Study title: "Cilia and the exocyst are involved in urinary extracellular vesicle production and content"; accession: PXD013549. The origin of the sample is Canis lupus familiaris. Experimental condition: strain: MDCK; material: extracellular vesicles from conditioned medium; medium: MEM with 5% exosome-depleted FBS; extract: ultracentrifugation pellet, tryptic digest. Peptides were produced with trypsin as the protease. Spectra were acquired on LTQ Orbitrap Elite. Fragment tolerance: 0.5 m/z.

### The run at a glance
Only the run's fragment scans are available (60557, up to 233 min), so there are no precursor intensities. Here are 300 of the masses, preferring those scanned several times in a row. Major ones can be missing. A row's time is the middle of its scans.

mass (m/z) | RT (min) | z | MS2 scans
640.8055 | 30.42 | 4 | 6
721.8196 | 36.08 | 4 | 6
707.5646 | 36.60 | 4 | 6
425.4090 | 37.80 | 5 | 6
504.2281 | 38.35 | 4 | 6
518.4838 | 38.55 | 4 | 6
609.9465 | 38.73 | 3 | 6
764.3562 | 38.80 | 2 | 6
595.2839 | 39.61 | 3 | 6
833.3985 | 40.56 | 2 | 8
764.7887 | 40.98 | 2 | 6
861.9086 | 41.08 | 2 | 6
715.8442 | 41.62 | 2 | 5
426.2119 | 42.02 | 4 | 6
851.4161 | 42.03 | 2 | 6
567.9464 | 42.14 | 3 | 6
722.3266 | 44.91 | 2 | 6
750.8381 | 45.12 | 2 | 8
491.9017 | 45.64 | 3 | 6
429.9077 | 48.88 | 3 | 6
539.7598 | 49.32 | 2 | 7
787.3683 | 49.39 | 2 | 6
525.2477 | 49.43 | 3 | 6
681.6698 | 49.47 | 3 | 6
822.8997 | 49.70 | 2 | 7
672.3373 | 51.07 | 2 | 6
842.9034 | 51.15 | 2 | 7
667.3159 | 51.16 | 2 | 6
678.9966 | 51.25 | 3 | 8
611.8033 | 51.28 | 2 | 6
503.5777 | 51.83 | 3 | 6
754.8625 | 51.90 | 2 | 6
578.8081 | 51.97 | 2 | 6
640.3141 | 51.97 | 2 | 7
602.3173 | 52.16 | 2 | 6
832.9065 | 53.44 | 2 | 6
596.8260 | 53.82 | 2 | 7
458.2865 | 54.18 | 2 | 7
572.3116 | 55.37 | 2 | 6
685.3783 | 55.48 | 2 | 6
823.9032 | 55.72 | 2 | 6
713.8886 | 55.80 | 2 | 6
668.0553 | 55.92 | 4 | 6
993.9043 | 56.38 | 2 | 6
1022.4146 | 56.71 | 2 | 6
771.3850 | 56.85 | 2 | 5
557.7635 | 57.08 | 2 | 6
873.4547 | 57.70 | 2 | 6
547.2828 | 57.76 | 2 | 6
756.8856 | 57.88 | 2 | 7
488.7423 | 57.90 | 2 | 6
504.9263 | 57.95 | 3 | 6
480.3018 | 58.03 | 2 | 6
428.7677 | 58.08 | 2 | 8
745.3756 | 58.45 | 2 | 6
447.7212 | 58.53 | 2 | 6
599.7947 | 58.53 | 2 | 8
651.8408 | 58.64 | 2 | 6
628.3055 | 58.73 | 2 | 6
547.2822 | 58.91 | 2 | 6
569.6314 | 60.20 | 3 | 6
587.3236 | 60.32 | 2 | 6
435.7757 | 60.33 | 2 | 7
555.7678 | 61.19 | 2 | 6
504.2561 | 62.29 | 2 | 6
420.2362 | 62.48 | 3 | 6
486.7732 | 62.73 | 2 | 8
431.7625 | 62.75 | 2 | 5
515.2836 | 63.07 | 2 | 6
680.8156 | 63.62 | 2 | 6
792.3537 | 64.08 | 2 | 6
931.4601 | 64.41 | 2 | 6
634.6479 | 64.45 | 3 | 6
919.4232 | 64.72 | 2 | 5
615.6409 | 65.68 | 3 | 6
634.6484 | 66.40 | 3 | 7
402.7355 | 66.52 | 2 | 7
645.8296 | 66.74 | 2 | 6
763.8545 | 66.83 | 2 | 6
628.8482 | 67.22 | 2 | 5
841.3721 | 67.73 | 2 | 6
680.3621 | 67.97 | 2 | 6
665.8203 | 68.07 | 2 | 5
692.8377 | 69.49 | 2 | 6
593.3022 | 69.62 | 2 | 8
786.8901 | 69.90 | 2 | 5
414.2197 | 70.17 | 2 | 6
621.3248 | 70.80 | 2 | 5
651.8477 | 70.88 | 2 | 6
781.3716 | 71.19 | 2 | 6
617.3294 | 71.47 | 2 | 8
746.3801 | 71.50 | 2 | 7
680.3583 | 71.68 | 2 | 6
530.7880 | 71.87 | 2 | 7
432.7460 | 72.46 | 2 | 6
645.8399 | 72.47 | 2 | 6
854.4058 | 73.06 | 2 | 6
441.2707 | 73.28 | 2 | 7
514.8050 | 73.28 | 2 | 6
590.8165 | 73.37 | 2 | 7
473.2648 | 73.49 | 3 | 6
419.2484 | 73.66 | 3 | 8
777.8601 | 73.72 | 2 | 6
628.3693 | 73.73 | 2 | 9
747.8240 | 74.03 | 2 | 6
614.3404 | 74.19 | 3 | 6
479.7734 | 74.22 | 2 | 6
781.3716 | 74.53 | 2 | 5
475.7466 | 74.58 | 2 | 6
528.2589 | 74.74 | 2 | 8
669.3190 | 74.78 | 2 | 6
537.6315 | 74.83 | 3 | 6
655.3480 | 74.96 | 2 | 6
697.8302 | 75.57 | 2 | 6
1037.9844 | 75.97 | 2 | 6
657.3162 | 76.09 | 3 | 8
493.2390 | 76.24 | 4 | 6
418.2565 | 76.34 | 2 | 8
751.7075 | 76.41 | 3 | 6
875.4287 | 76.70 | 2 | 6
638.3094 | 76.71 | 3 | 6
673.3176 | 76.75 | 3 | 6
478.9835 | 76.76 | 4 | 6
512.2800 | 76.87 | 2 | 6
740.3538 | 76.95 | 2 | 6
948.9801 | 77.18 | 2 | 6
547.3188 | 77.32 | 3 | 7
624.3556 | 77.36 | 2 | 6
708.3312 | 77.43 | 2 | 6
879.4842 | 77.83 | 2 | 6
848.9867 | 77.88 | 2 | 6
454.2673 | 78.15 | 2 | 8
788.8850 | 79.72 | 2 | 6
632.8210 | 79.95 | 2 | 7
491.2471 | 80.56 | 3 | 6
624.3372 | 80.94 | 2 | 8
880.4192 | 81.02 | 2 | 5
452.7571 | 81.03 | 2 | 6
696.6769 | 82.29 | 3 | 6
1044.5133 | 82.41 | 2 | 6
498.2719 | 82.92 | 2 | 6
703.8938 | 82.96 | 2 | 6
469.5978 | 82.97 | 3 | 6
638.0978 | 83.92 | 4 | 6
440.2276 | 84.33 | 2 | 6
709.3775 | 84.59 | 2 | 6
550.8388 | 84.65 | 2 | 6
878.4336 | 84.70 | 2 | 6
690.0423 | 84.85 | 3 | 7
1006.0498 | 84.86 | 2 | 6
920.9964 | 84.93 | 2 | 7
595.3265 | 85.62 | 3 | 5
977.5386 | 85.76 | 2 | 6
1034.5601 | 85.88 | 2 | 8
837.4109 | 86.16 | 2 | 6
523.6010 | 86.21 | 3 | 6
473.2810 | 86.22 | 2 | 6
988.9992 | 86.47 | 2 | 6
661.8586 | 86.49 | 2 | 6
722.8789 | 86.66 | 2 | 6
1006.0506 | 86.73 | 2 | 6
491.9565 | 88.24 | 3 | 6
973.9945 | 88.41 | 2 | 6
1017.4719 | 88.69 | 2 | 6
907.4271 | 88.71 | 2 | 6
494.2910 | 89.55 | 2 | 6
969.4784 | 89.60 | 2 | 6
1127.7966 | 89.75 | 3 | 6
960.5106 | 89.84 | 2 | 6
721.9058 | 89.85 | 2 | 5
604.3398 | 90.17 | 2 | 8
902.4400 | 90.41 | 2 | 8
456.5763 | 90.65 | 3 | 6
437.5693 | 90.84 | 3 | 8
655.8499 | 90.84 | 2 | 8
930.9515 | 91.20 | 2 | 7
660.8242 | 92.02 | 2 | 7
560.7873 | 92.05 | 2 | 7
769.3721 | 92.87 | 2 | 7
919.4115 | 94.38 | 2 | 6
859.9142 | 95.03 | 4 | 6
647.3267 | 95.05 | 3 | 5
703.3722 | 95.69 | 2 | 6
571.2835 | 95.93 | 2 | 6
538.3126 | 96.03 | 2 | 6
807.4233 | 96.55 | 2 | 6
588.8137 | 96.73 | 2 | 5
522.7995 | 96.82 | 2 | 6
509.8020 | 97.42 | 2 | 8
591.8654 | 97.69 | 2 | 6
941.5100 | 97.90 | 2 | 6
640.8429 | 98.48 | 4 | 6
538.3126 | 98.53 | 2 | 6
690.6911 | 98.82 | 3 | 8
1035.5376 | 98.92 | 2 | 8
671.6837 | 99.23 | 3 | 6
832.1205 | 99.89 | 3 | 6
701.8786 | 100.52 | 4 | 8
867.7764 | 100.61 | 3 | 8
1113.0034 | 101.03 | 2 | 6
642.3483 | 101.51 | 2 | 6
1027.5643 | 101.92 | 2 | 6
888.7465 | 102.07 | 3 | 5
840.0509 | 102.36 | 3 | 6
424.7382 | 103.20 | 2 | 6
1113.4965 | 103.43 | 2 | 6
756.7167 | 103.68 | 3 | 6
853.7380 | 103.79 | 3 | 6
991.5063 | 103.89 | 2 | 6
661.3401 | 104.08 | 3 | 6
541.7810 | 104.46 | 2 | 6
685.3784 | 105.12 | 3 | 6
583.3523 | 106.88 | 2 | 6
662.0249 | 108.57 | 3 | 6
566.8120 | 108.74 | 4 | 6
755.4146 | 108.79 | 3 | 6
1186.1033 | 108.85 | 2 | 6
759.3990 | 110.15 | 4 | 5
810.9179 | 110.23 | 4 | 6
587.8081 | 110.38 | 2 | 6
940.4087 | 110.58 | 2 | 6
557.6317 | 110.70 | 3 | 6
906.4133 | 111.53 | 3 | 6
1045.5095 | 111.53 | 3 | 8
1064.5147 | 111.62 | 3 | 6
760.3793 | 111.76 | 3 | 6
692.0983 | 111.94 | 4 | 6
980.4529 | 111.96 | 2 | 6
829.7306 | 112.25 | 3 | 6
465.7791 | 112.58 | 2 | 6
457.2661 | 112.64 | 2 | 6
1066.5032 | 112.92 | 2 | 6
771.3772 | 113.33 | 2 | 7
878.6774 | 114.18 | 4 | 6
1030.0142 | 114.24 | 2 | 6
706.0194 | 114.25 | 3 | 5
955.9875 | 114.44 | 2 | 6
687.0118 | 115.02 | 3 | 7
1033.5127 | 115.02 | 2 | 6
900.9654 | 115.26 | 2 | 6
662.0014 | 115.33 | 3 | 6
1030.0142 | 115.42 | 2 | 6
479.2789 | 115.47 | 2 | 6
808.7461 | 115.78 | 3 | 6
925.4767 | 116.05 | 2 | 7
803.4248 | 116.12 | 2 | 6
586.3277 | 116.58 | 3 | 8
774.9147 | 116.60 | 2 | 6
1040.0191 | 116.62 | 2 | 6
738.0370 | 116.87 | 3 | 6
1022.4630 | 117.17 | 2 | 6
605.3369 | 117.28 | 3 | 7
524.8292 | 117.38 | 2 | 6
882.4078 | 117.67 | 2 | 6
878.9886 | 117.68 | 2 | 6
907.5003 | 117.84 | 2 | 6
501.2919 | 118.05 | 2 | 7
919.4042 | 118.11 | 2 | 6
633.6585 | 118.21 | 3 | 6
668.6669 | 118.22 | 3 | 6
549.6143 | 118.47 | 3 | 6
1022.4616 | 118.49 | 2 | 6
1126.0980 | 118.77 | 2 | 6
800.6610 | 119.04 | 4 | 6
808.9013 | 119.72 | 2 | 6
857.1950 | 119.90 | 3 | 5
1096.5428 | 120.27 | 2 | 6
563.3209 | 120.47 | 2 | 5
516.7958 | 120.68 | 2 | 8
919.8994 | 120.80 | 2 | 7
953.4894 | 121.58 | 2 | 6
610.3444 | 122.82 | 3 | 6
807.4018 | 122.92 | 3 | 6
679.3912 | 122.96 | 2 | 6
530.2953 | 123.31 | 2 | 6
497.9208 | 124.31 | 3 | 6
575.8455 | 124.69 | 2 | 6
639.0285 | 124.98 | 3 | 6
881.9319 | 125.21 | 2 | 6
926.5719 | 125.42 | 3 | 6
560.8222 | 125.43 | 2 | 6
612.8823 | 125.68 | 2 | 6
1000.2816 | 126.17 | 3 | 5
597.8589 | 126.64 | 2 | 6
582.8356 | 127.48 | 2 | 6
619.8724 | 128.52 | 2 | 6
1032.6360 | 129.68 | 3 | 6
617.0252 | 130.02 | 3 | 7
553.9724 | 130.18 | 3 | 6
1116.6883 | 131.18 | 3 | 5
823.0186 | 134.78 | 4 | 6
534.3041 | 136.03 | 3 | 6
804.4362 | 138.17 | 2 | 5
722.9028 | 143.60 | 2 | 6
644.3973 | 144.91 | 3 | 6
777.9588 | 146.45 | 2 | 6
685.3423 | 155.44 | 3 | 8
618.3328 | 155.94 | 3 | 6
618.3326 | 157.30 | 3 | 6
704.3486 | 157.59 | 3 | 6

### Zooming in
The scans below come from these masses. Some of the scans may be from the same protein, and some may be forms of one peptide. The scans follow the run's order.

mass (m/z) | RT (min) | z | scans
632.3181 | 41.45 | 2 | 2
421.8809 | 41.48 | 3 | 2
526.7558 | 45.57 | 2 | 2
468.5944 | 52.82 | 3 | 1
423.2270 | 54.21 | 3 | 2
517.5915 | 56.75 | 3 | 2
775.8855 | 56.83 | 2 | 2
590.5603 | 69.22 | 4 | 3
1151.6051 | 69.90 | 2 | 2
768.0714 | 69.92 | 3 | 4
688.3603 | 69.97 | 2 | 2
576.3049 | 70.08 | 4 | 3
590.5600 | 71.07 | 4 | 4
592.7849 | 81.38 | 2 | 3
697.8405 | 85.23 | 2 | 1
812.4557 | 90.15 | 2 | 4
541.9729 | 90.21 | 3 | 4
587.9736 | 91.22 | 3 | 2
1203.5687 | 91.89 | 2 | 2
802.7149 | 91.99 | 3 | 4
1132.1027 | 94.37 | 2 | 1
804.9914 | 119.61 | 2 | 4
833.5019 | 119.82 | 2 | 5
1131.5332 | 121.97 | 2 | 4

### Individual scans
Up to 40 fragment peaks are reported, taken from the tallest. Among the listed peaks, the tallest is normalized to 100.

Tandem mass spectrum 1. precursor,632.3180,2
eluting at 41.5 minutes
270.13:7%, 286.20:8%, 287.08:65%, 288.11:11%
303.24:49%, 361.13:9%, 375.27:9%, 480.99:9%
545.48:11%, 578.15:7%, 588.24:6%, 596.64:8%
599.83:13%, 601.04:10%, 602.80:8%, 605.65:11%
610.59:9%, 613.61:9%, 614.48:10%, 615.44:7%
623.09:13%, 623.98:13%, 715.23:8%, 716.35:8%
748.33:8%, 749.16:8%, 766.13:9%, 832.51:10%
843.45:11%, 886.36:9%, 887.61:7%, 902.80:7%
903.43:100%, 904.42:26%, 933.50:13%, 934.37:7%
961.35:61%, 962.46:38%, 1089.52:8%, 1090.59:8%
Sequence: [+57.0215]-FRPGPGYEQR
ID confidence: moderate, 65%
Close rivals: none
Peak identities: 286.20 is y2-NH3+ | 303.24 is y2+ | 361.13 is b2+ | 375.27 is y6++ | 545.48 is b9++ | 578.15 is y4-NH3+ | 623.09 is p-H2O++ | 832.51 is b7+ | 886.36 is y8-NH3+ | 903.43 is y8+ | 904.42 is y8+ isotope | 933.50 is a8+ | 961.35 is b8+ | 962.46 is b8+ isotope | 1089.52 is b9+

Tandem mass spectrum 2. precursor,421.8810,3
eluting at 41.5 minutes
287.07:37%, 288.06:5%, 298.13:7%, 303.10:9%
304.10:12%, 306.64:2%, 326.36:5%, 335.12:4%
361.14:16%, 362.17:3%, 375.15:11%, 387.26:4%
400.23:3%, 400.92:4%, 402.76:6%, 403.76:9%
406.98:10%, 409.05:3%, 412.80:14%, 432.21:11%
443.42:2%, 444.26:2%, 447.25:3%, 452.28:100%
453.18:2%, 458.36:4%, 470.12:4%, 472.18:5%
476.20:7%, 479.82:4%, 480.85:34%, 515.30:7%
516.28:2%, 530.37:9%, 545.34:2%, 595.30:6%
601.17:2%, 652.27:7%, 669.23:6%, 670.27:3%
Sequence: [+57.0215]-FRPGPGYEQR
ID confidence: high, 85%
Close rivals: none
Peak identities: 303.10 is y2+ | 306.64 is b5++ | 335.12 is b6++ | 361.14 is b2+ | 362.17 is b2+ isotope | 375.15 is y6++ | 403.76 is y7++ | 432.21 is y3+ | 452.28 is y8++ | 515.30 is b4+ | 516.28 is b4+ isotope | 530.37 is y9++ | 595.30 is y4+ | 652.27 is y5+ | 669.23 is b6+ | 670.27 is b6+ isotope

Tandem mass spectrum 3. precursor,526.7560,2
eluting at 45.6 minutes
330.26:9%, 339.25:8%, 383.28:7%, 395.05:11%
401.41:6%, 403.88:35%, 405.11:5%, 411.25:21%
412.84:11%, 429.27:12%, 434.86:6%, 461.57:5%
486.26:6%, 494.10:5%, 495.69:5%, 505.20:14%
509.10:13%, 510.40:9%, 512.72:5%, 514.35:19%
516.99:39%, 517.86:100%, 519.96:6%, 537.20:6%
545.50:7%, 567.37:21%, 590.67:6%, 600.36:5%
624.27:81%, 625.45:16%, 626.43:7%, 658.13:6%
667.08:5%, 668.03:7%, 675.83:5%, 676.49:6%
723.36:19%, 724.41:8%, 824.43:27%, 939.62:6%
Sequence: LDTVGGDGYR
ID confidence: very high, 99%
Close rivals: none
Peak identities: 330.26 is b3+ | 401.41 is a4+ | 403.88 is y8-H2O++ | 411.25 is b4-H2O+ | 412.84 is y8++ | 429.27 is b4+ | 486.26 is b5+ | 510.40 is y4+ | 517.86 is p-H2O++ | 567.37 is y5+ | 624.27 is y6+ | 625.45 is y6+ isotope | 723.36 is y7+ | 724.41 is y7+ isotope | 824.43 is y8+

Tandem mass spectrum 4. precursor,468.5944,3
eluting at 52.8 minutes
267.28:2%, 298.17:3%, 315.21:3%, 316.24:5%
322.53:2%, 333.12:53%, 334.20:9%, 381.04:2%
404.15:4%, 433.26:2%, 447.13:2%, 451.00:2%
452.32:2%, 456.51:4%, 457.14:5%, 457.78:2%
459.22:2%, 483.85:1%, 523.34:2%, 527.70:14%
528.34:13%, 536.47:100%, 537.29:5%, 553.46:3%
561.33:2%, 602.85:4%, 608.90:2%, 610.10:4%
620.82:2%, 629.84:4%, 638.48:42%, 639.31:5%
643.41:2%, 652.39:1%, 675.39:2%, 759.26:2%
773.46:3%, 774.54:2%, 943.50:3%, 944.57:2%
Sequence: KGIVTTAERDWK
ID confidence: high, 90%
Close rivals: none
Peak identities: 315.21 is y2-H2O+ | 316.24 is y2-NH3+ | 333.12 is y2+ | 527.70 is b10-H2O++ or b10-NH3++ | 536.47 is b10++ | 553.46 is y9++ | 610.10 is y10++ | 638.48 is y11++

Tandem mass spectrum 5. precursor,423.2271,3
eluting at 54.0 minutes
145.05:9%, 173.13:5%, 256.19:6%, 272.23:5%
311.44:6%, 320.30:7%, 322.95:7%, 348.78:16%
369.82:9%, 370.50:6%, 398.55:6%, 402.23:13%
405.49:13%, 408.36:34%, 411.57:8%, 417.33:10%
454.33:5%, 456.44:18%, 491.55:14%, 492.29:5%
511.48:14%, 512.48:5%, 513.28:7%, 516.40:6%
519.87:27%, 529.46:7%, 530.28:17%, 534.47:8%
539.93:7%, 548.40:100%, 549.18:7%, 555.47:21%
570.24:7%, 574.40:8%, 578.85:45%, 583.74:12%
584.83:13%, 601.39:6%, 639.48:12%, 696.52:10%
Sequence: TAND[+57.0215]AVELHIK
ID confidence: low, 40%
Close rivals: TANDAVELH[+57.0215]IK (very low, 20%); [+57.0215]-TANDAVELHIK (very low, 5%)
The peaks do not settle the modification site.
Peak identities (first sequence): 145.05 is a2+ | 173.13 is b2+ | 320.30 is y5++ | 369.82 is y6++ | 405.49 is y7++ | 417.33 is p-H2O+++ | 491.55 is y8++ | 492.29 is y4-H2O+ | 530.28 is b5+ | 548.40 is y9++ | 583.74 is y10++ | 639.48 is y5+

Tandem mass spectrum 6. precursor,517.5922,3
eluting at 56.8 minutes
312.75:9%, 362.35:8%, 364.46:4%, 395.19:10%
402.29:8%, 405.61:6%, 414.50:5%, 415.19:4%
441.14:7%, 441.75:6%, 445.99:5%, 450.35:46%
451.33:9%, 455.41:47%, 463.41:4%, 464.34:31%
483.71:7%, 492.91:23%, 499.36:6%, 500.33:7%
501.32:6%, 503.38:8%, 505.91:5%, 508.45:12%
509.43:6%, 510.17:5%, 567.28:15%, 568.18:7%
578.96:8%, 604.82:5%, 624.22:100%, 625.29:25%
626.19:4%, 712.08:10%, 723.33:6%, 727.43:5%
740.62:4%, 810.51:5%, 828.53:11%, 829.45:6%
Compared with scan 3, this peptide measures about 498.26 Da heavier. The peaks in common include scan 3's y4+, y5+, y6+ and y7+. Shifted by that mass: scan 3's b3+ to 828.53 (b8+ here).
Sequence: AGDVRLDTVGGDGYR
ID confidence: very high, 99%
Close rivals: none
Peak identities: 312.75 is y6++ | 362.35 is y7++ | 395.19 is y3+ | 455.41 is b9-H2O++ | 464.34 is b9++ | 492.91 is b10++ | 499.36 is b5+ | 510.17 is y4+ | 567.28 is y5+ | 568.18 is y5+ isotope | 578.96 is b12++ | 604.82 is y11++ | 624.22 is y6+ | 625.29 is y6+ isotope | 712.08 is y13++ | 723.33 is y7+ | 727.43 is b7+ | 828.53 is b8+ | 829.45 is b8+ isotope

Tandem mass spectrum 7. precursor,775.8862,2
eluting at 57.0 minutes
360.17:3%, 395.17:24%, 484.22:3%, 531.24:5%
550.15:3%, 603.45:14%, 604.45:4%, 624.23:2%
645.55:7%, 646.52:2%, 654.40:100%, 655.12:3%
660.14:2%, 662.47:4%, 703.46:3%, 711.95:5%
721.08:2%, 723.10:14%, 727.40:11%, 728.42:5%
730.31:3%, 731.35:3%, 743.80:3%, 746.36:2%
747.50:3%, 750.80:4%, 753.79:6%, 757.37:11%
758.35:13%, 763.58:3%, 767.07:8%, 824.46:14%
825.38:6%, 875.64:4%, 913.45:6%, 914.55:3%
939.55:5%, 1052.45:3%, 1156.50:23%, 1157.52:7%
The same neutral mass as scan 6, in a different charge state and at about the same time. The peaks in common include scan 6's b7+, y3+, y6+ and y13++.
Sequence: AGDVRLDTVGGDGYR
ID confidence: very high, 99%
Close rivals: none
Peak identities: 395.17 is y3+ | 550.15 is y5-NH3+ | 624.23 is y6+ | 654.40 is y12++ | 711.95 is y13++ | 727.40 is b7+ | 728.42 is b7+ isotope | 824.46 is y8+ | 825.38 is y8+ isotope | 1052.45 is y10+ | 1156.50 is b12+ | 1157.52 is b12+ isotope

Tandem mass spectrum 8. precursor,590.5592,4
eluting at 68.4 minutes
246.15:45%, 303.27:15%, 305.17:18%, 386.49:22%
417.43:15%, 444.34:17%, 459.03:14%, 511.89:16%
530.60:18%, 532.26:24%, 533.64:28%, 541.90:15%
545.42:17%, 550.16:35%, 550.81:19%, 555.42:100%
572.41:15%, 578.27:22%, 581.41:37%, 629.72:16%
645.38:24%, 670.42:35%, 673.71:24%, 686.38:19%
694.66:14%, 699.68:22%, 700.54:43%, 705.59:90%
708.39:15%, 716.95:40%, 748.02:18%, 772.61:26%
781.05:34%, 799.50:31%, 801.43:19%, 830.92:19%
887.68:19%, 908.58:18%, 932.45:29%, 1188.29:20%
Sequence: LDRDSLVQSSPHVALSH[+57.0215]VDAR
ID confidence: very low, 15%
Close rivals: LDRDSLVQSSPH[+57.0215]VALSHVDAR (very low, 15%); LDRDSLVQSSPHVALSHVD[+57.0215]AR (very low, 5%)
The peaks do not settle the modification site.
Peak identities (first sequence): 246.15 is y2+ | 572.41 is y10-H2O++ | 581.41 is y10++ | 629.72 is y11++ | 673.71 is y12++ | 700.54 is b6+ | 705.59 is b19+++ | 716.95 is y13++ | 781.05 is y14++ | 799.50 is b7+ | 830.92 is y15++ | 908.58 is y8-NH3+

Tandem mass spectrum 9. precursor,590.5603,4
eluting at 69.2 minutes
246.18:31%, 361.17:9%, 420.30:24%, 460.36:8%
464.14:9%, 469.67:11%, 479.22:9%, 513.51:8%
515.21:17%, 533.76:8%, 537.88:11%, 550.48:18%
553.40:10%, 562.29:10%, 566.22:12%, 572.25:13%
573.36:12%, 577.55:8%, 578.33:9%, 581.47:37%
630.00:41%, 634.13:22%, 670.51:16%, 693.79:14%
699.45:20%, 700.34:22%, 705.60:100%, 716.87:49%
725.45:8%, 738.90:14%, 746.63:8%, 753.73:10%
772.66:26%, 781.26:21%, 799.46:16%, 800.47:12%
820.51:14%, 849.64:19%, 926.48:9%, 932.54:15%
Sequence: LDRDSLVQSSPHVALSH[+57.0215]VDAR
ID confidence: very low, 35%
Close rivals: LDRDSLVQSSPH[+57.0215]VALSHVDAR (very low, 35%)
The peaks do not settle the modification site.
Peak identities (first sequence): 246.18 is y2+ | 361.17 is y3+ | 460.36 is y4+ | 479.22 is b13+++ | 581.47 is y10++ | 630.00 is y11++ | 700.34 is b6+ | 705.60 is b19+++ | 716.87 is y13++ | 753.73 is b14++ | 799.46 is b7+

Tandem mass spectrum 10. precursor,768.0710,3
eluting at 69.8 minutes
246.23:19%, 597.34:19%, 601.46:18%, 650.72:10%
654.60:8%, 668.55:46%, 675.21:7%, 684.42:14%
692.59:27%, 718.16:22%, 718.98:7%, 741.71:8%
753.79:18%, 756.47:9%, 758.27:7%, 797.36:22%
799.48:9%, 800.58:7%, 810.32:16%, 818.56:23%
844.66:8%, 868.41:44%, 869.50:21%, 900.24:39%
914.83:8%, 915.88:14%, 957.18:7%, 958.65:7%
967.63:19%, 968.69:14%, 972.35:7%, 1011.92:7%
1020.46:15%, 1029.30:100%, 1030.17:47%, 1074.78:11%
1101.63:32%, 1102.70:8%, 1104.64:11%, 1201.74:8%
Sequence: LDRDSLVQSSPHVALSHVDAR
ID confidence: high, 90%
Close rivals: none
Peak identities: 246.23 is y2+ | 597.34 is y5+ | 601.46 is y11++ | 668.55 is b12++ | 684.42 is y6+ | 718.16 is b13++ | 753.79 is b14++ | 797.36 is y7+ | 799.48 is b7+ | 810.32 is b15++ | 844.66 is b16-H2O++ | 868.41 is y8+ | 869.50 is y8+ isotope | 967.63 is y9+ | 968.69 is y9+ isotope | 1029.30 is b19++ | 1101.63 is b10+ | 1102.70 is b10+ isotope | 1104.64 is y10+ | 1201.74 is y11+

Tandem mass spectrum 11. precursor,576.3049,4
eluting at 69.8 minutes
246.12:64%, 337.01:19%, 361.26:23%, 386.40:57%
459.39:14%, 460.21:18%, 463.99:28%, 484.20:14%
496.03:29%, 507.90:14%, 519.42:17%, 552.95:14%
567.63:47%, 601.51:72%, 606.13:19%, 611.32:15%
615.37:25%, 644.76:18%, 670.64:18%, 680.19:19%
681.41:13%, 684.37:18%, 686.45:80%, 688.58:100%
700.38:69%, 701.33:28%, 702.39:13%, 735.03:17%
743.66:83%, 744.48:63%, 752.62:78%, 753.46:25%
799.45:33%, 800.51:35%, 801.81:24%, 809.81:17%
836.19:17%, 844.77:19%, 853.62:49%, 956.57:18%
Same neutral mass as scan 10, at another charge and at about the same time. The peaks in common include that scan's b7+, y2+, y6+ and y11++.
Sequence: LDRDSLVQSSPHVALSHVDAR
ID confidence: very high, 99%
Close rivals: none
Peak identities: 246.12 is y2+ | 361.26 is y3+ | 459.39 is y13+++ | 460.21 is y4+ | 507.90 is b9++ | 552.95 is y10++ | 601.51 is y11++ | 615.37 is b17+++ | 644.76 is y12++ | 684.37 is y6+ | 688.58 is y13++ | 700.38 is b6+ | 701.33 is b6+ isotope | 752.62 is y14++ | 799.45 is b7+ | 809.81 is b15++ | 853.62 is b16++

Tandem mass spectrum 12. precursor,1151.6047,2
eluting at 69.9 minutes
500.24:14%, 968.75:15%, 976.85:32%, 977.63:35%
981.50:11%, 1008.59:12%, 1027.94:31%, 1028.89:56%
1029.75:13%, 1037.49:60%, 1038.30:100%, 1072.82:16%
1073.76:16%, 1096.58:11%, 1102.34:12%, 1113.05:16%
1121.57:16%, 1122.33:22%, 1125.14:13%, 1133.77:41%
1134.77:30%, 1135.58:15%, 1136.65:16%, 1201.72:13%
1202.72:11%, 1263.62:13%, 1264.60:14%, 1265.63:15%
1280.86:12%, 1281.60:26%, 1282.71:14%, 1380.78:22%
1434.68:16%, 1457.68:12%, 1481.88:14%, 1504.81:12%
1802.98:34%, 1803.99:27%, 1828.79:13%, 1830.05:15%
Sequence: LDRDSLVQSSPHVALSHVDAR
ID confidence: high, 90%
Close rivals: none
Peak identities: 500.24 is b4+ | 1028.89 is b19++ or y19-H2O++ | 1037.49 is y19++ | 1201.72 is y11+ | 1202.72 is y11+ isotope | 1434.68 is b13+ | 1802.98 is y17+ | 1803.99 is y17+ isotope

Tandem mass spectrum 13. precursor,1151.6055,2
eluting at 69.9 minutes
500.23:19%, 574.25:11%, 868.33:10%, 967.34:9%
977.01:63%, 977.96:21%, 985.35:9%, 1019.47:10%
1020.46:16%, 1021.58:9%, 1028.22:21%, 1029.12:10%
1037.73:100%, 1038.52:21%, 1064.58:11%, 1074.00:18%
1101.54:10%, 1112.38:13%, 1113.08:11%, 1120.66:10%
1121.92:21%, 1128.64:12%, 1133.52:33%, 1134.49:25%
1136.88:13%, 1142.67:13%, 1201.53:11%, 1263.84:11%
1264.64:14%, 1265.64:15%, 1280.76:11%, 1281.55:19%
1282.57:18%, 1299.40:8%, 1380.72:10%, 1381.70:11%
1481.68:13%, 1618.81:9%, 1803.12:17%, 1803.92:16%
Same precursor as scan 12 and at about the same time. The peaks in common include that scan's b4+, y11+, y17+ and y19++.
Sequence: LDRDSLVQSSPHVALSHVDAR
ID confidence: high, 90%
Close rivals: none
Peak identities: 500.23 is b4+ | 868.33 is y8+ | 967.34 is y9+ | 1037.73 is y19++ | 1064.58 is b20++ | 1101.54 is b10+ | 1142.67 is p-H2O++ | 1201.53 is y11+ | 1618.81 is b15+ | 1803.12 is y17+

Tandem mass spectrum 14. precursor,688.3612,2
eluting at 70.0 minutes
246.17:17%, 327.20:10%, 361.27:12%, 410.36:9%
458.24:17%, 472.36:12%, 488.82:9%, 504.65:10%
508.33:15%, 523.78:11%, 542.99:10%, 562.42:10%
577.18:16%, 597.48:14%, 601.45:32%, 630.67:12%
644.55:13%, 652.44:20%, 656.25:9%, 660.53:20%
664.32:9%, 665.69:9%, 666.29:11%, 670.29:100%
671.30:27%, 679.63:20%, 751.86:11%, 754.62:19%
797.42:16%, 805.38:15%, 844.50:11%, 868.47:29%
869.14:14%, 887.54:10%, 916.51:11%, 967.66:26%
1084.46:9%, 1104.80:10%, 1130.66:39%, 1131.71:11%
Relative to scan 10, the neutral mass is about 926.48 Da lighter. Recurring here: scan 10's y2+, y5+, y7+, y8+, y9+ and y10+.
Sequence: SSPHVALSHVDAR
ID confidence: very high, 99%
Close rivals: none
Peak identities: 246.17 is y2+ | 361.27 is y3+ | 508.33 is b5+ | 597.48 is y5+ | 601.45 is y11++ or b12++ | 679.63 is p-H2O++ | 797.42 is y7+ | 868.47 is y8+ | 916.51 is b9+ | 967.66 is y9+ | 1104.80 is y10+ | 1130.66 is b11+ | 1131.71 is b11+ isotope

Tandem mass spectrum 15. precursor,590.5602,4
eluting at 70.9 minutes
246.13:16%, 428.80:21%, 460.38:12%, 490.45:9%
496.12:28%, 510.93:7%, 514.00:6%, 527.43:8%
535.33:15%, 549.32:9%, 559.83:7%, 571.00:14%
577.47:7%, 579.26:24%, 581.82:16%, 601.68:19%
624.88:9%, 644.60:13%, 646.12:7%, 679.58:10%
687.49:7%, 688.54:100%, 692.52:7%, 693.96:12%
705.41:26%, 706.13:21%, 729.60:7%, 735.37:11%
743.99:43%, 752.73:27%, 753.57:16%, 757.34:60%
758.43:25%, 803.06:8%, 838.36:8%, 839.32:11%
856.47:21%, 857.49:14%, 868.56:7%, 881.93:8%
Sequence: [+57.0215]-LDRDSLVQSSPHVALSHVDAR
ID confidence: low, 45%
Close rivals: LDRD[+57.0215]SLVQSSPHVALSHVDAR (very low, 10%); LD[+57.0215]RDSLVQSSPHVALSHVDAR (very low, 10%)
The peaks do not settle the modification site.
Peak identities (first sequence): 246.13 is y2+ | 428.80 is b7++ | 460.38 is y4+ | 535.33 is y15+++ | 571.00 is b10-H2O++ | 601.68 is y11++ or y17+++ | 688.54 is y13++ | 752.73 is y14++ | 757.34 is b6+ | 758.43 is b6+ isotope | 856.47 is b7+ | 857.49 is b7+ isotope | 868.56 is y8+ | 881.93 is b16++

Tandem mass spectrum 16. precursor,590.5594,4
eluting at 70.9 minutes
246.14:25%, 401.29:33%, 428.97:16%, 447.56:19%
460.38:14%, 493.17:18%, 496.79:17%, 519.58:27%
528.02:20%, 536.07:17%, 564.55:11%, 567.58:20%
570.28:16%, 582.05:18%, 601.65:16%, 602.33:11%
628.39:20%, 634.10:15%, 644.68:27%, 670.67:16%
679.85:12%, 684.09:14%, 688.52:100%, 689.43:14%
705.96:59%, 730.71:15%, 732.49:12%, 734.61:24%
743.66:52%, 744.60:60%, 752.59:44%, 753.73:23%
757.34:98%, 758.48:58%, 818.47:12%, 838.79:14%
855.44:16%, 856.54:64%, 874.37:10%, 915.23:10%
Sequence: [+57.0215]-LDRDSLVQSSPHVALSHVDAR
ID confidence: very low, 35%
Close rivals: LDRD[+57.0215]SLVQSSPHVALSHVDAR (very low, 15%); LD[+57.0215]RDSLVQSSPHVALSHVDAR (very low, 15%)
The peaks do not settle the modification site.
Peak identities (first sequence): 246.14 is y2+ | 401.29 is y11+++ | 428.97 is b7++ | 460.38 is y4+ | 601.65 is y11++ | 628.39 is b11++ | 688.52 is y13++ | 730.71 is y20+++ | 752.59 is y14++ | 757.34 is b6+ | 758.48 is b6+ isotope | 838.79 is b15++ | 856.54 is b7+

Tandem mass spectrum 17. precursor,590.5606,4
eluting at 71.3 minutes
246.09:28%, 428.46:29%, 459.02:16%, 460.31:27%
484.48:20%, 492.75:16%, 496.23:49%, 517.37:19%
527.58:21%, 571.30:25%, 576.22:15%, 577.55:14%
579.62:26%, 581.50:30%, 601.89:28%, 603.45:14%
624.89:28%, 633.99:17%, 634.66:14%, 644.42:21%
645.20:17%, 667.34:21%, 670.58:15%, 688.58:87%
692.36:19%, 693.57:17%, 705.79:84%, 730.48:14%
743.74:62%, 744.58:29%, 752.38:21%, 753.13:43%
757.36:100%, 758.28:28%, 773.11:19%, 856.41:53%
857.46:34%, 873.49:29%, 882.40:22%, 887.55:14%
Sequence: no confident match

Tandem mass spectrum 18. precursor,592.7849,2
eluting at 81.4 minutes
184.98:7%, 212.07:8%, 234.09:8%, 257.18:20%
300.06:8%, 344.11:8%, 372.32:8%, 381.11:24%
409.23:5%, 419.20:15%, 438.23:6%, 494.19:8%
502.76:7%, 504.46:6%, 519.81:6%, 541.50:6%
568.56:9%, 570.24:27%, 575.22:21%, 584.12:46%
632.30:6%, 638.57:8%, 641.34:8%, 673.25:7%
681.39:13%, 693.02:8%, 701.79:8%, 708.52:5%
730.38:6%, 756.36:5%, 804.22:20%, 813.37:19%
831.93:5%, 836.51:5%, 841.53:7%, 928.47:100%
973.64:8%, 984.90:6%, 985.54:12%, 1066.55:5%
Sequence: [+57.0215]-AQDGDFIFSK
ID confidence: low, 60%
Close rivals: none
Peak identities: 234.09 is y2+ | 257.18 is b2+ | 344.11 is a3+ | 372.32 is b3+ | 381.11 is y3+ | 494.19 is y4+ | 584.12 is p-H2O++ | 641.34 is y5+ | 673.25 is b6-H2O+ | 756.36 is y6+ | 804.22 is b7+ | 813.37 is y7+ | 928.47 is y8+

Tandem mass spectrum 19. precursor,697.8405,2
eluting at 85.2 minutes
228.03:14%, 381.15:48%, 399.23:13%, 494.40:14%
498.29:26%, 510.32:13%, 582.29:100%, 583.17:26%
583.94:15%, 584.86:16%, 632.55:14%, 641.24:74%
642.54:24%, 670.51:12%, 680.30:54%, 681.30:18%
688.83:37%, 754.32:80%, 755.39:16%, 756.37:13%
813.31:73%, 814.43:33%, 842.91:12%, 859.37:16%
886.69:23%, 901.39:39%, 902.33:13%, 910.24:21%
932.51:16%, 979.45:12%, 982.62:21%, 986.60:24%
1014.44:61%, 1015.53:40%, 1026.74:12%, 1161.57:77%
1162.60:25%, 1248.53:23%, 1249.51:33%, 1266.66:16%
Sequence: [-17.0265]-QRAQDGDFIFSK
ID confidence: very high, 99%
Close rivals: none
Peak identities: 381.15 is y3+ | 494.40 is y4+ | 582.29 is b5+ | 583.17 is b5+ isotope | 641.24 is y5+ | 642.54 is y11++ | 688.83 is p-H2O++ | 754.32 is b7+ | 755.39 is b7+ isotope | 756.37 is y6+ | 813.31 is y7+ | 814.43 is y7+ isotope | 901.39 is b8+ | 902.33 is b8+ isotope | 1014.44 is b9+ | 1015.53 is b9+ isotope | 1161.57 is b10+ | 1162.60 is b10+ isotope | 1248.53 is b11+ | 1266.66 is y11-NH3+

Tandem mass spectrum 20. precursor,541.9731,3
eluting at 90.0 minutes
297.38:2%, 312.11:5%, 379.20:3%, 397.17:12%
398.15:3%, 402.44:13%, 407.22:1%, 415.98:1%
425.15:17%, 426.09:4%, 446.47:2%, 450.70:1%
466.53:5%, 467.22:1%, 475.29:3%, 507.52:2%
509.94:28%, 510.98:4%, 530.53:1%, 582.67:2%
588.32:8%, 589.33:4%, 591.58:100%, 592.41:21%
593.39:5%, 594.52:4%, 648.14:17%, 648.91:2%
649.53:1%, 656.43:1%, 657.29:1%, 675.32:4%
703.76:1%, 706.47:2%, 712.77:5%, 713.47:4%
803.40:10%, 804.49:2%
Sequence: EAEIYSKPIFVTVK
ID confidence: very high, 99%
Close rivals: none
Peak identities: 297.38 is y5++ | 312.11 is b3-H2O+ | 402.44 is y7++ or b7-H2O++ | 425.15 is b4-H2O+ | 426.09 is b4-H2O+ isotope | 466.53 is y8++ | 509.94 is y9++ | 588.32 is b5-H2O+ | 591.58 is y10++ | 648.14 is y11++ | 675.32 is b6-H2O+ | 706.47 is y6+ | 712.77 is y12++ | 803.40 is y7+ or b7-H2O+

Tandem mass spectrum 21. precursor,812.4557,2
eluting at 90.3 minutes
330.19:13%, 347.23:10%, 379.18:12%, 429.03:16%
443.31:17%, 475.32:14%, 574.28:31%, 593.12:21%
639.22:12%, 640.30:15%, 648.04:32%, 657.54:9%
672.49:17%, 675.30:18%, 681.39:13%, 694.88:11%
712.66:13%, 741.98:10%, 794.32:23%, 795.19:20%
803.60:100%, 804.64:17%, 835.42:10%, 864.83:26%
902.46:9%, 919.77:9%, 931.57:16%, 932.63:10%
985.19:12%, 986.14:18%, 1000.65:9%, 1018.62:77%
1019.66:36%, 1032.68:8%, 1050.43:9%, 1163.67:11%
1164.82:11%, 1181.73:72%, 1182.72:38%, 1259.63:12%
Sequence: EAEIYSKPIFVTVK
ID confidence: very high, 99%
Close rivals: none
Peak identities: 330.19 is b3+ | 347.23 is y3+ | 443.31 is b4+ | 648.04 is y11++ | 675.30 is b6-H2O+ | 712.66 is y12++ | 931.57 is y8+ | 932.63 is y8+ isotope | 1000.65 is y9-H2O+ | 1018.62 is y9+ | 1019.66 is y9+ isotope | 1163.67 is y10-H2O+ | 1181.73 is y10+ | 1182.72 is y10+ isotope | 1259.63 is b11-H2O+

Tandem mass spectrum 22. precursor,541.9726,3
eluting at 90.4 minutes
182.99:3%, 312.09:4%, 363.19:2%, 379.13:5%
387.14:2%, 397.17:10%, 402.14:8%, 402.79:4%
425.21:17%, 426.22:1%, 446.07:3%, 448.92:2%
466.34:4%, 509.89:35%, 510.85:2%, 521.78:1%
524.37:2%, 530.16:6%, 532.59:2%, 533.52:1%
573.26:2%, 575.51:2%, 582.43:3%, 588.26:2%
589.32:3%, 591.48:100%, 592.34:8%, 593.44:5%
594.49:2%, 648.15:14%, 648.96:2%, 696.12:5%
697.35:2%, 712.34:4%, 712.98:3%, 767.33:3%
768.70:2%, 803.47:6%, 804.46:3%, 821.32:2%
The same precursor as scan 20 and at about the same time. Shared peaks include that scan's y8++, y9++, y10++, y11++ and y12++.
Sequence: EAEIYSKPIFVTVK
ID confidence: very high, 99%
Close rivals: none
Peak identities: 182.99 is b2-H2O+ | 312.09 is b3-H2O+ | 425.21 is b4-H2O+ | 426.22 is b4-H2O+ isotope | 466.34 is y8++ | 509.89 is y9++ | 588.26 is b5-H2O+ | 591.48 is y10++ | 648.15 is y11++ | 712.34 is y12++ | 803.47 is y7+ | 804.46 is y7+ isotope | 821.32 is b7+

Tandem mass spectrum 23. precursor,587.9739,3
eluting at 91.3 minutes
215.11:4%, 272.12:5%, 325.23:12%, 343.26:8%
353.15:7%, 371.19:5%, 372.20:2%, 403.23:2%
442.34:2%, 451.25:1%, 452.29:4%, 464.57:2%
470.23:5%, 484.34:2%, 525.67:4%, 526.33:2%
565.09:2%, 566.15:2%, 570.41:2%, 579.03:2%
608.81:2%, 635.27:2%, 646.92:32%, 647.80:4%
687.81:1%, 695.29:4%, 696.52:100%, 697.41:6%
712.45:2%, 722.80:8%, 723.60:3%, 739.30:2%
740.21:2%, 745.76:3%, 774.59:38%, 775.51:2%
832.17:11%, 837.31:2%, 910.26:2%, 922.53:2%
Sequence: VDGVVLEKVQEDEFR
ID confidence: very high, 99%
Close rivals: none
Peak identities: 215.11 is b2+ | 272.12 is b3+ | 343.26 is a4+ | 353.15 is b4-H2O+ | 371.19 is b4+ | 452.29 is b5-H2O+ | 646.92 is y10++ | 695.29 is y5+ | 696.52 is y11++ | 745.76 is y12++ | 774.59 is y13++ | 832.17 is y14++

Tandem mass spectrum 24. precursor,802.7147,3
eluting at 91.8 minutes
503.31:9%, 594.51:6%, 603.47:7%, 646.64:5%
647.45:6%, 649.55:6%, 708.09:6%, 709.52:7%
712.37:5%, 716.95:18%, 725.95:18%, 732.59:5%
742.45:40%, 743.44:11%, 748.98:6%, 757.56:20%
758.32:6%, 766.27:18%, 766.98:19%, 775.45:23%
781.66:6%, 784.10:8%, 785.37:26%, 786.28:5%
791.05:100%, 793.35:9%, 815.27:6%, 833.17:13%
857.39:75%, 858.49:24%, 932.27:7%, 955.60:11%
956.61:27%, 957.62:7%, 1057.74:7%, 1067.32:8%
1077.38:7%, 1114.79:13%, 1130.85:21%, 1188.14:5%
Sequence: QHFISFDSDQSGTVDPQELQK
ID confidence: high, 90%
Close rivals: none
Peak identities: 603.47 is b10++ | 716.95 is b13-H2O++ | 725.95 is b13++ | 742.45 is y6+ | 743.44 is y6+ isotope | 757.56 is y14-H2O++ | 766.27 is y14++ or b14-H2O++ | 775.45 is b14++ | 833.17 is b15++ | 857.39 is y7+ | 858.49 is y7+ isotope | 956.61 is y8+ | 957.62 is y8+ isotope | 1077.38 is b9+ | 1114.79 is y10+ | 1130.85 is b20++ or y20-H2O++

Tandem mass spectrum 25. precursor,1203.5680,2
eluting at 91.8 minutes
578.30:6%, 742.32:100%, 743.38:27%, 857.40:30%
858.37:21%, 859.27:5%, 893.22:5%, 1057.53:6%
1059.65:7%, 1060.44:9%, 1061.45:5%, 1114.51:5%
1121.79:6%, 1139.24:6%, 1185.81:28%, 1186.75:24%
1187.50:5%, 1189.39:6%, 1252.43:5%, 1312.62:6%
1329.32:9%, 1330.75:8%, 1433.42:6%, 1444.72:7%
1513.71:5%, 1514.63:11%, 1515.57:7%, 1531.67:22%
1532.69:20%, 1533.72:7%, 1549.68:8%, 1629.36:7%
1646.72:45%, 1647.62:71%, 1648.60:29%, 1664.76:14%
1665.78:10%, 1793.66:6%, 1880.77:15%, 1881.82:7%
Sequence: QHFISFDSDQSGTVDPQELQK
ID confidence: very high, 99%
Close rivals: none
Peak identities: 742.32 is y6+ or b6-H2O+ | 857.40 is y7+ or b7-H2O+ | 1057.53 is y9+ | 1060.44 is b9-NH3+ | 1061.45 is b9-NH3+ isotope | 1114.51 is y10+ | 1312.62 is y12-NH3+ | 1433.42 is b13-NH3+ | 1444.72 is y13+ | 1513.71 is y14-H2O+ | 1514.63 is y14-NH3+ | 1515.57 is y14-NH3+ isotope | 1531.67 is y14+ | 1532.69 is y14+ isotope | 1549.68 is b14+ | 1646.72 is y15+ | 1647.62 is b15-NH3+ | 1648.60 is b15-NH3+ isotope | 1664.76 is b15+ | 1665.78 is b15+ isotope | 1793.66 is y16+ | 1880.77 is y17+ | 1881.82 is y17+ isotope

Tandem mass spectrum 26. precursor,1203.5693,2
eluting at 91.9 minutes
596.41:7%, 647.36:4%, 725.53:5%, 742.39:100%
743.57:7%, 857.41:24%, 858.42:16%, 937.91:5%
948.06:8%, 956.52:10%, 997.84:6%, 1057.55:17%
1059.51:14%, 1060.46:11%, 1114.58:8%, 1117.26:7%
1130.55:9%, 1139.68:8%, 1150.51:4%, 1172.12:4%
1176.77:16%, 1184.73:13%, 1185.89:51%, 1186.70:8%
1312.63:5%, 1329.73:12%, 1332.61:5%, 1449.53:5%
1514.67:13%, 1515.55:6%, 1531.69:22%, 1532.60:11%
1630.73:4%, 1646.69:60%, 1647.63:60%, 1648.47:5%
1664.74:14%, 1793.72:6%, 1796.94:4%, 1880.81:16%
Same neutral mass as scan 24, in a different charge state and at about the same time. The peaks in common include that scan's y6+, y8+ and y10+.
Sequence: QHFISFDSDQSGTVDPQELQK
ID confidence: very high, 99%
Close rivals: none
Peak identities: 596.41 is b5-NH3+ | 742.39 is y6+ | 743.57 is y6+ isotope | 857.41 is y7+ or b7-H2O+ | 956.52 is y8+ | 1057.55 is y9+ | 1059.51 is b9-H2O+ | 1114.58 is y10+ | 1130.55 is b20++ or y20-H2O++ | 1139.68 is y20++ | 1312.63 is y12-NH3+ | 1329.73 is y12+ | 1332.61 is b12-NH3+ | 1514.67 is y14-NH3+ | 1515.55 is y14-NH3+ isotope | 1531.69 is y14+ | 1532.60 is y14+ isotope | 1646.69 is y15+ | 1647.63 is y15+ isotope | 1664.74 is b15+ | 1793.72 is y16+ | 1880.81 is y17+

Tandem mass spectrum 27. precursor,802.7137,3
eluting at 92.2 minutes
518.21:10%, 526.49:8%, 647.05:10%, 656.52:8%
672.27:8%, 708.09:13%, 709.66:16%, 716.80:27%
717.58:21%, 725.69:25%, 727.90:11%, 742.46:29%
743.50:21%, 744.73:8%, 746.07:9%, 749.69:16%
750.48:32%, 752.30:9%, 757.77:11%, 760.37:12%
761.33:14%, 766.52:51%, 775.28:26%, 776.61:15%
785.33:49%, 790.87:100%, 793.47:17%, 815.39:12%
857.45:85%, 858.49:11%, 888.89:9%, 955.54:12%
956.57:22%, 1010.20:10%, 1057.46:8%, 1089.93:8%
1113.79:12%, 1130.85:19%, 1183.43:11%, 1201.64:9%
The same precursor as scan 24 and at about the same time. The peaks in common include that scan's b13++, b14++, y6+, y7+ and y8+.
Sequence: QHFISFDSDQSGTVDPQELQK
ID confidence: very high, 99%
Close rivals: none
Peak identities: 526.49 is b4+ | 647.05 is b11++ | 725.69 is b13++ | 742.46 is y6+ | 760.37 is b6+ | 766.52 is y14++ | 775.28 is b14++ | 857.45 is y7+ | 858.49 is y7+ isotope | 956.57 is y8+ | 1010.20 is b18++ | 1057.46 is y9+ or b19-H2O++ | 1130.85 is b20++ or y20-H2O++ | 1201.64 is y11+

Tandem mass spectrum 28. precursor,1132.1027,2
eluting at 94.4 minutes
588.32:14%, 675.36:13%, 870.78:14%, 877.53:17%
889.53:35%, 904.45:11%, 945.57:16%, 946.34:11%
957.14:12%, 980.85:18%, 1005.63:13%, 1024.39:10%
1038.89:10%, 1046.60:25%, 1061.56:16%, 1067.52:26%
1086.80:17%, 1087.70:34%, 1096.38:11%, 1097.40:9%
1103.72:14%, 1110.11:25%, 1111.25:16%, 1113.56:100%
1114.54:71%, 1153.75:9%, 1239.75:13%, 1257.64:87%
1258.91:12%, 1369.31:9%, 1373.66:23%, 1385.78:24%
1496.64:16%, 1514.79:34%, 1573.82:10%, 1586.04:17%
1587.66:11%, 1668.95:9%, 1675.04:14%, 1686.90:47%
Sequence: YSVLITAEKPVGDLTSPNETK via the M+1 peak
ID confidence: very high, 99%
Close rivals: none
Peak identities: 588.32 is y5+ | 675.36 is y6+ | 877.53 is b8+ | 889.53 is y8+ | 957.14 is y18++ | 1005.63 is b9+ | 1061.56 is y10+ | 1239.75 is y12-H2O+ | 1257.64 is y12+ | 1373.66 is b13+ | 1385.78 is y13+ | 1514.79 is y14+ | 1668.95 is y16-H2O+ | 1675.04 is b16+ | 1686.90 is y16+

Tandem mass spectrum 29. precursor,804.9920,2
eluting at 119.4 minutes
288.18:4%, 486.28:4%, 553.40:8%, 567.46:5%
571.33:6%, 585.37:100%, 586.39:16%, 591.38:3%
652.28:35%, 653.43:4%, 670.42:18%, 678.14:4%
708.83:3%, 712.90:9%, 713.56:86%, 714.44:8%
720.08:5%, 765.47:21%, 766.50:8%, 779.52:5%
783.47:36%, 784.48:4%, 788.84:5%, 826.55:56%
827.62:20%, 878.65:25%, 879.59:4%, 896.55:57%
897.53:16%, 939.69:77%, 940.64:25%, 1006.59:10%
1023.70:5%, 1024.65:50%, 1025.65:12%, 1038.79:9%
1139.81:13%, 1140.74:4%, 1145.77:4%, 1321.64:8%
Sequence: AVEVATVLIQPTVLR
ID confidence: very high, 99%
Close rivals: none
Peak identities: 288.18 is y2+ | 553.40 is b6-H2O+ | 567.46 is y5-H2O+ | 571.33 is b6+ | 585.37 is y5+ | 586.39 is y5+ isotope | 670.42 is b7+ | 713.56 is y6+ | 714.44 is y6+ isotope | 720.08 is y13++ | 765.47 is b8-H2O+ | 783.47 is b8+ | 784.48 is b8+ isotope | 826.55 is y7+ | 827.62 is y7+ isotope | 878.65 is b9-H2O+ | 896.55 is b9+ | 897.53 is b9+ isotope | 939.69 is y8+ | 940.64 is y8+ isotope | 1006.59 is b10-H2O+ | 1024.65 is b10+ | 1025.65 is b10+ isotope | 1038.79 is y9+ | 1139.81 is y10+ | 1140.74 is y10+ isotope

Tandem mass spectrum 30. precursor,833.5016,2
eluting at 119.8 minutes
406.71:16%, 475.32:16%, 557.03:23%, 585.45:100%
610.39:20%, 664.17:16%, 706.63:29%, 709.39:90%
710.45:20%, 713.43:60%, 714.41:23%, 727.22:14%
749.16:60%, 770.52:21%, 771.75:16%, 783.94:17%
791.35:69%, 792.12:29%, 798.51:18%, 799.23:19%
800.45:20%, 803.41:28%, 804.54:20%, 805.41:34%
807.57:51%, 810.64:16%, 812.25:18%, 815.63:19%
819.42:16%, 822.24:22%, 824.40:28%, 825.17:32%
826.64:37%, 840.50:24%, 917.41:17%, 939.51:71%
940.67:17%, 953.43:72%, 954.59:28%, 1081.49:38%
Sequence: [+57.0215]-AVEVATVLIQPTVLR
ID confidence: very low, 25%
Close rivals: AVE[+57.0215]VATVLIQPTVLR (very low, 5%)
The peaks do not settle the modification site.
Peak identities (first sequence): 585.45 is y5+ | 610.39 is b6-H2O+ | 709.39 is b7-H2O+ | 710.45 is b7-H2O+ isotope | 713.43 is y6+ | 714.41 is y6+ isotope | 727.22 is b7+ | 824.40 is p-H2O++ | 826.64 is y7+ | 840.50 is b8+ | 939.51 is y8+ | 940.67 is y8+ isotope | 953.43 is b9+ | 954.59 is b9+ isotope | 1081.49 is b10+

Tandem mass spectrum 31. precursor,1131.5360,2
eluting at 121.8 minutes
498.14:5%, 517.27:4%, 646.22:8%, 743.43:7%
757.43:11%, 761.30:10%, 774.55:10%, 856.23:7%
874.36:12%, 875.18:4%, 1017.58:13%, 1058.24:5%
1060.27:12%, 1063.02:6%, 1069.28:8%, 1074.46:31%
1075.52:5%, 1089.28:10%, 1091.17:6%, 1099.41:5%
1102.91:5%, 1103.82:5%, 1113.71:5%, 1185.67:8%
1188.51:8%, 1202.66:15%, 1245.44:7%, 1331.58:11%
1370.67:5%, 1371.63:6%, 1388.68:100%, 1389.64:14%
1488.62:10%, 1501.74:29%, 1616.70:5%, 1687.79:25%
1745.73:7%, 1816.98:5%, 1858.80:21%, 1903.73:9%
Sequence: C[+57.0215]VVSEWIGEQGGWQEIQEK
ID confidence: very high, 99%
Close rivals: none
Peak identities: 517.27 is y4+ | 646.22 is y5+ | 743.43 is b6-H2O+ | 757.43 is y6-NH3+ | 761.30 is b6+ | 774.55 is y6+ | 856.23 is b7-H2O+ | 874.36 is b7+ | 875.18 is b7+ isotope | 1017.58 is y8+ | 1060.27 is b9+ | 1074.46 is y9+ | 1075.52 is y9+ isotope | 1188.51 is b10+ | 1202.66 is y10+ | 1245.44 is b11+ | 1331.58 is y11+ | 1370.67 is y12-H2O+ | 1371.63 is y12-NH3+ | 1388.68 is y12+ | 1389.64 is y12+ isotope | 1488.62 is b13+ | 1501.74 is y13+ | 1616.70 is b14+ | 1687.79 is y14+ | 1745.73 is b15+ | 1816.98 is y15+ | 1858.80 is b16+ | 1903.73 is y16+

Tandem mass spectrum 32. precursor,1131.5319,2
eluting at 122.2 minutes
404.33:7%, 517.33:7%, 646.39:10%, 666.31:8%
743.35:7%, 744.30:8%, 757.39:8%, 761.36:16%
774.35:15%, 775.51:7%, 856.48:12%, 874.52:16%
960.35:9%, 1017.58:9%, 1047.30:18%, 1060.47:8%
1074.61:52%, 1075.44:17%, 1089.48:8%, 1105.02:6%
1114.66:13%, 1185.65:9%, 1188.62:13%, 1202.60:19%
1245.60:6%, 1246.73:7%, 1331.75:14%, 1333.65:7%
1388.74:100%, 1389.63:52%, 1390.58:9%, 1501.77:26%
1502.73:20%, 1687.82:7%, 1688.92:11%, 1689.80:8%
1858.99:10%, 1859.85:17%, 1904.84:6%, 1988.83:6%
The same precursor as scan 31 and at about the same time. Shared peaks include scan 31's y6+, y8+, y9+, y10+, y11+, y12+, y13+ and y14+.
Sequence: C[+57.0215]VVSEWIGEQGGWQEIQEK
ID confidence: very high, 99%
Close rivals: none
Peak identities: 404.33 is y3+ | 517.33 is y4+ | 646.39 is y5+ | 666.31 is y11++ | 743.35 is b6-H2O+ | 757.39 is y6-NH3+ | 761.36 is b6+ | 774.35 is y6+ | 775.51 is y6+ isotope | 856.48 is b7-H2O+ | 874.52 is b7+ | 960.35 is y7+ | 1017.58 is y8+ | 1060.47 is b9+ | 1074.61 is y9+ | 1075.44 is y9+ isotope | 1185.65 is y10-NH3+ | 1188.62 is b10+ | 1202.60 is y10+ | 1245.60 is b11+ | 1331.75 is y11+ | 1388.74 is y12+ | 1389.63 is y12+ isotope | 1501.77 is y13+ | 1502.73 is y13+ isotope | 1687.82 is y14+ | 1858.99 is b16+

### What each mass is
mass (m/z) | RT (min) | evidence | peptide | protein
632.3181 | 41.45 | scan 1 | [+57.0215]-FRPGPGYEQR (uncertain) | Prostaglandin F2 receptor negative regulator (A0A8C0SDY0), if the peptide is right
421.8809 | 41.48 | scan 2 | [+57.0215]-FRPGPGYEQR | Prostaglandin F2 receptor negative regulator (A0A8C0SDY0)
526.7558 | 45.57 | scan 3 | LDTVGGDGYR | Prostaglandin F2 receptor negative regulator (A0A8C0SDY0)
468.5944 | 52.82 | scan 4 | KGIVTTAERDWK | Prostaglandin F2 receptor negative regulator (A0A8C0SDY0)
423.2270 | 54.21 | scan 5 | TAND[+57.0215]AVELHIK (only a guess) | Prostaglandin F2 receptor negative regulator (A0A8C0SDY0), if the peptide is right
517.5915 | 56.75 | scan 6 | AGDVRLDTVGGDGYR | Prostaglandin F2 receptor negative regulator (A0A8C0SDY0)
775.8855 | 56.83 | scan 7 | AGDVRLDTVGGDGYR | Prostaglandin F2 receptor negative regulator (A0A8C0SDY0)
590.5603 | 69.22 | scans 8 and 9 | LDRDSLVQSSPHVALSH[+57.0215]VDAR (only a guess) | Prostaglandin F2 receptor negative regulator (A0A8C0SDY0), if the peptide is right
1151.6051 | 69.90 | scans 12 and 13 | LDRDSLVQSSPHVALSHVDAR | Prostaglandin F2 receptor negative regulator (A0A8C0SDY0)
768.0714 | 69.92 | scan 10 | LDRDSLVQSSPHVALSHVDAR | Prostaglandin F2 receptor negative regulator (A0A8C0SDY0)
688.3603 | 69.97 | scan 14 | SSPHVALSHVDAR | Prostaglandin F2 receptor negative regulator (A0A8C0SDY0)
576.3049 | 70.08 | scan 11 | LDRDSLVQSSPHVALSHVDAR | Prostaglandin F2 receptor negative regulator (A0A8C0SDY0)
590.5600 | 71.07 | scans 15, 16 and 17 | [+57.0215]-LDRDSLVQSSPHVALSHVDAR (only a guess) | Prostaglandin F2 receptor negative regulator (A0A8C0SDY0), if the peptide is right
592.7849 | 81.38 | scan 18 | [+57.0215]-AQDGDFIFSK (uncertain) | Prostaglandin F2 receptor negative regulator (A0A8C0SDY0), if the peptide is right
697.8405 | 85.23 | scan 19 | [-17.0265]-QRAQDGDFIFSK | Prostaglandin F2 receptor negative regulator (A0A8C0SDY0)
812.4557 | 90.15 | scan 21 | EAEIYSKPIFVTVK | Prostaglandin F2 receptor negative regulator (A0A8C0SDY0)
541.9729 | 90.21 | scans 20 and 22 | EAEIYSKPIFVTVK | Prostaglandin F2 receptor negative regulator (A0A8C0SDY0)
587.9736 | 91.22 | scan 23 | VDGVVLEKVQEDEFR | Prostaglandin F2 receptor negative regulator (A0A8C0SDY0)
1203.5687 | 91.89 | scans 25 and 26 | QHFISFDSDQSGTVDPQELQK | a variant or close relative of SRI
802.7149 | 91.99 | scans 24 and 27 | QHFISFDSDQSGTVDPQELQK | a variant or close relative of SRI
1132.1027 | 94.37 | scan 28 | YSVLITAEKPVGDLTSPNETK via the M+1 peak | Prostaglandin F2 receptor negative regulator (A0A8C0SDY0)
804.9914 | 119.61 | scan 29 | AVEVATVLIQPTVLR | Prostaglandin F2 receptor negative regulator (A0A8C0SDY0)
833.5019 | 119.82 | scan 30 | [+57.0215]-AVEVATVLIQPTVLR (only a guess) | Prostaglandin F2 receptor negative regulator (A0A8C0SDY0), if the peptide is right
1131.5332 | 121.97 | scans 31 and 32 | C[+57.0215]VVSEWIGEQGGWQEIQEK | Prostaglandin F2 receptor negative regulator (A0A8C0SDY0)

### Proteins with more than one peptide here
- Scans 2, 3, 4, 6, 7, 10, 11, 12, 13, 14, 19, 20, 21, 22, 23, 28, 29, 31 and 32: 12 peptides of Prostaglandin F2 receptor negative regulator (A0A8C0SDY0). These scans cover residues 205-214, 217-231, 247-280, 334-354, 481-492, 583-603, 625-639, 751-762 and 808-821 of its 896 residues. Scans 1, 5, 8, 9, 15, 16, 18 and 30 may belong here too.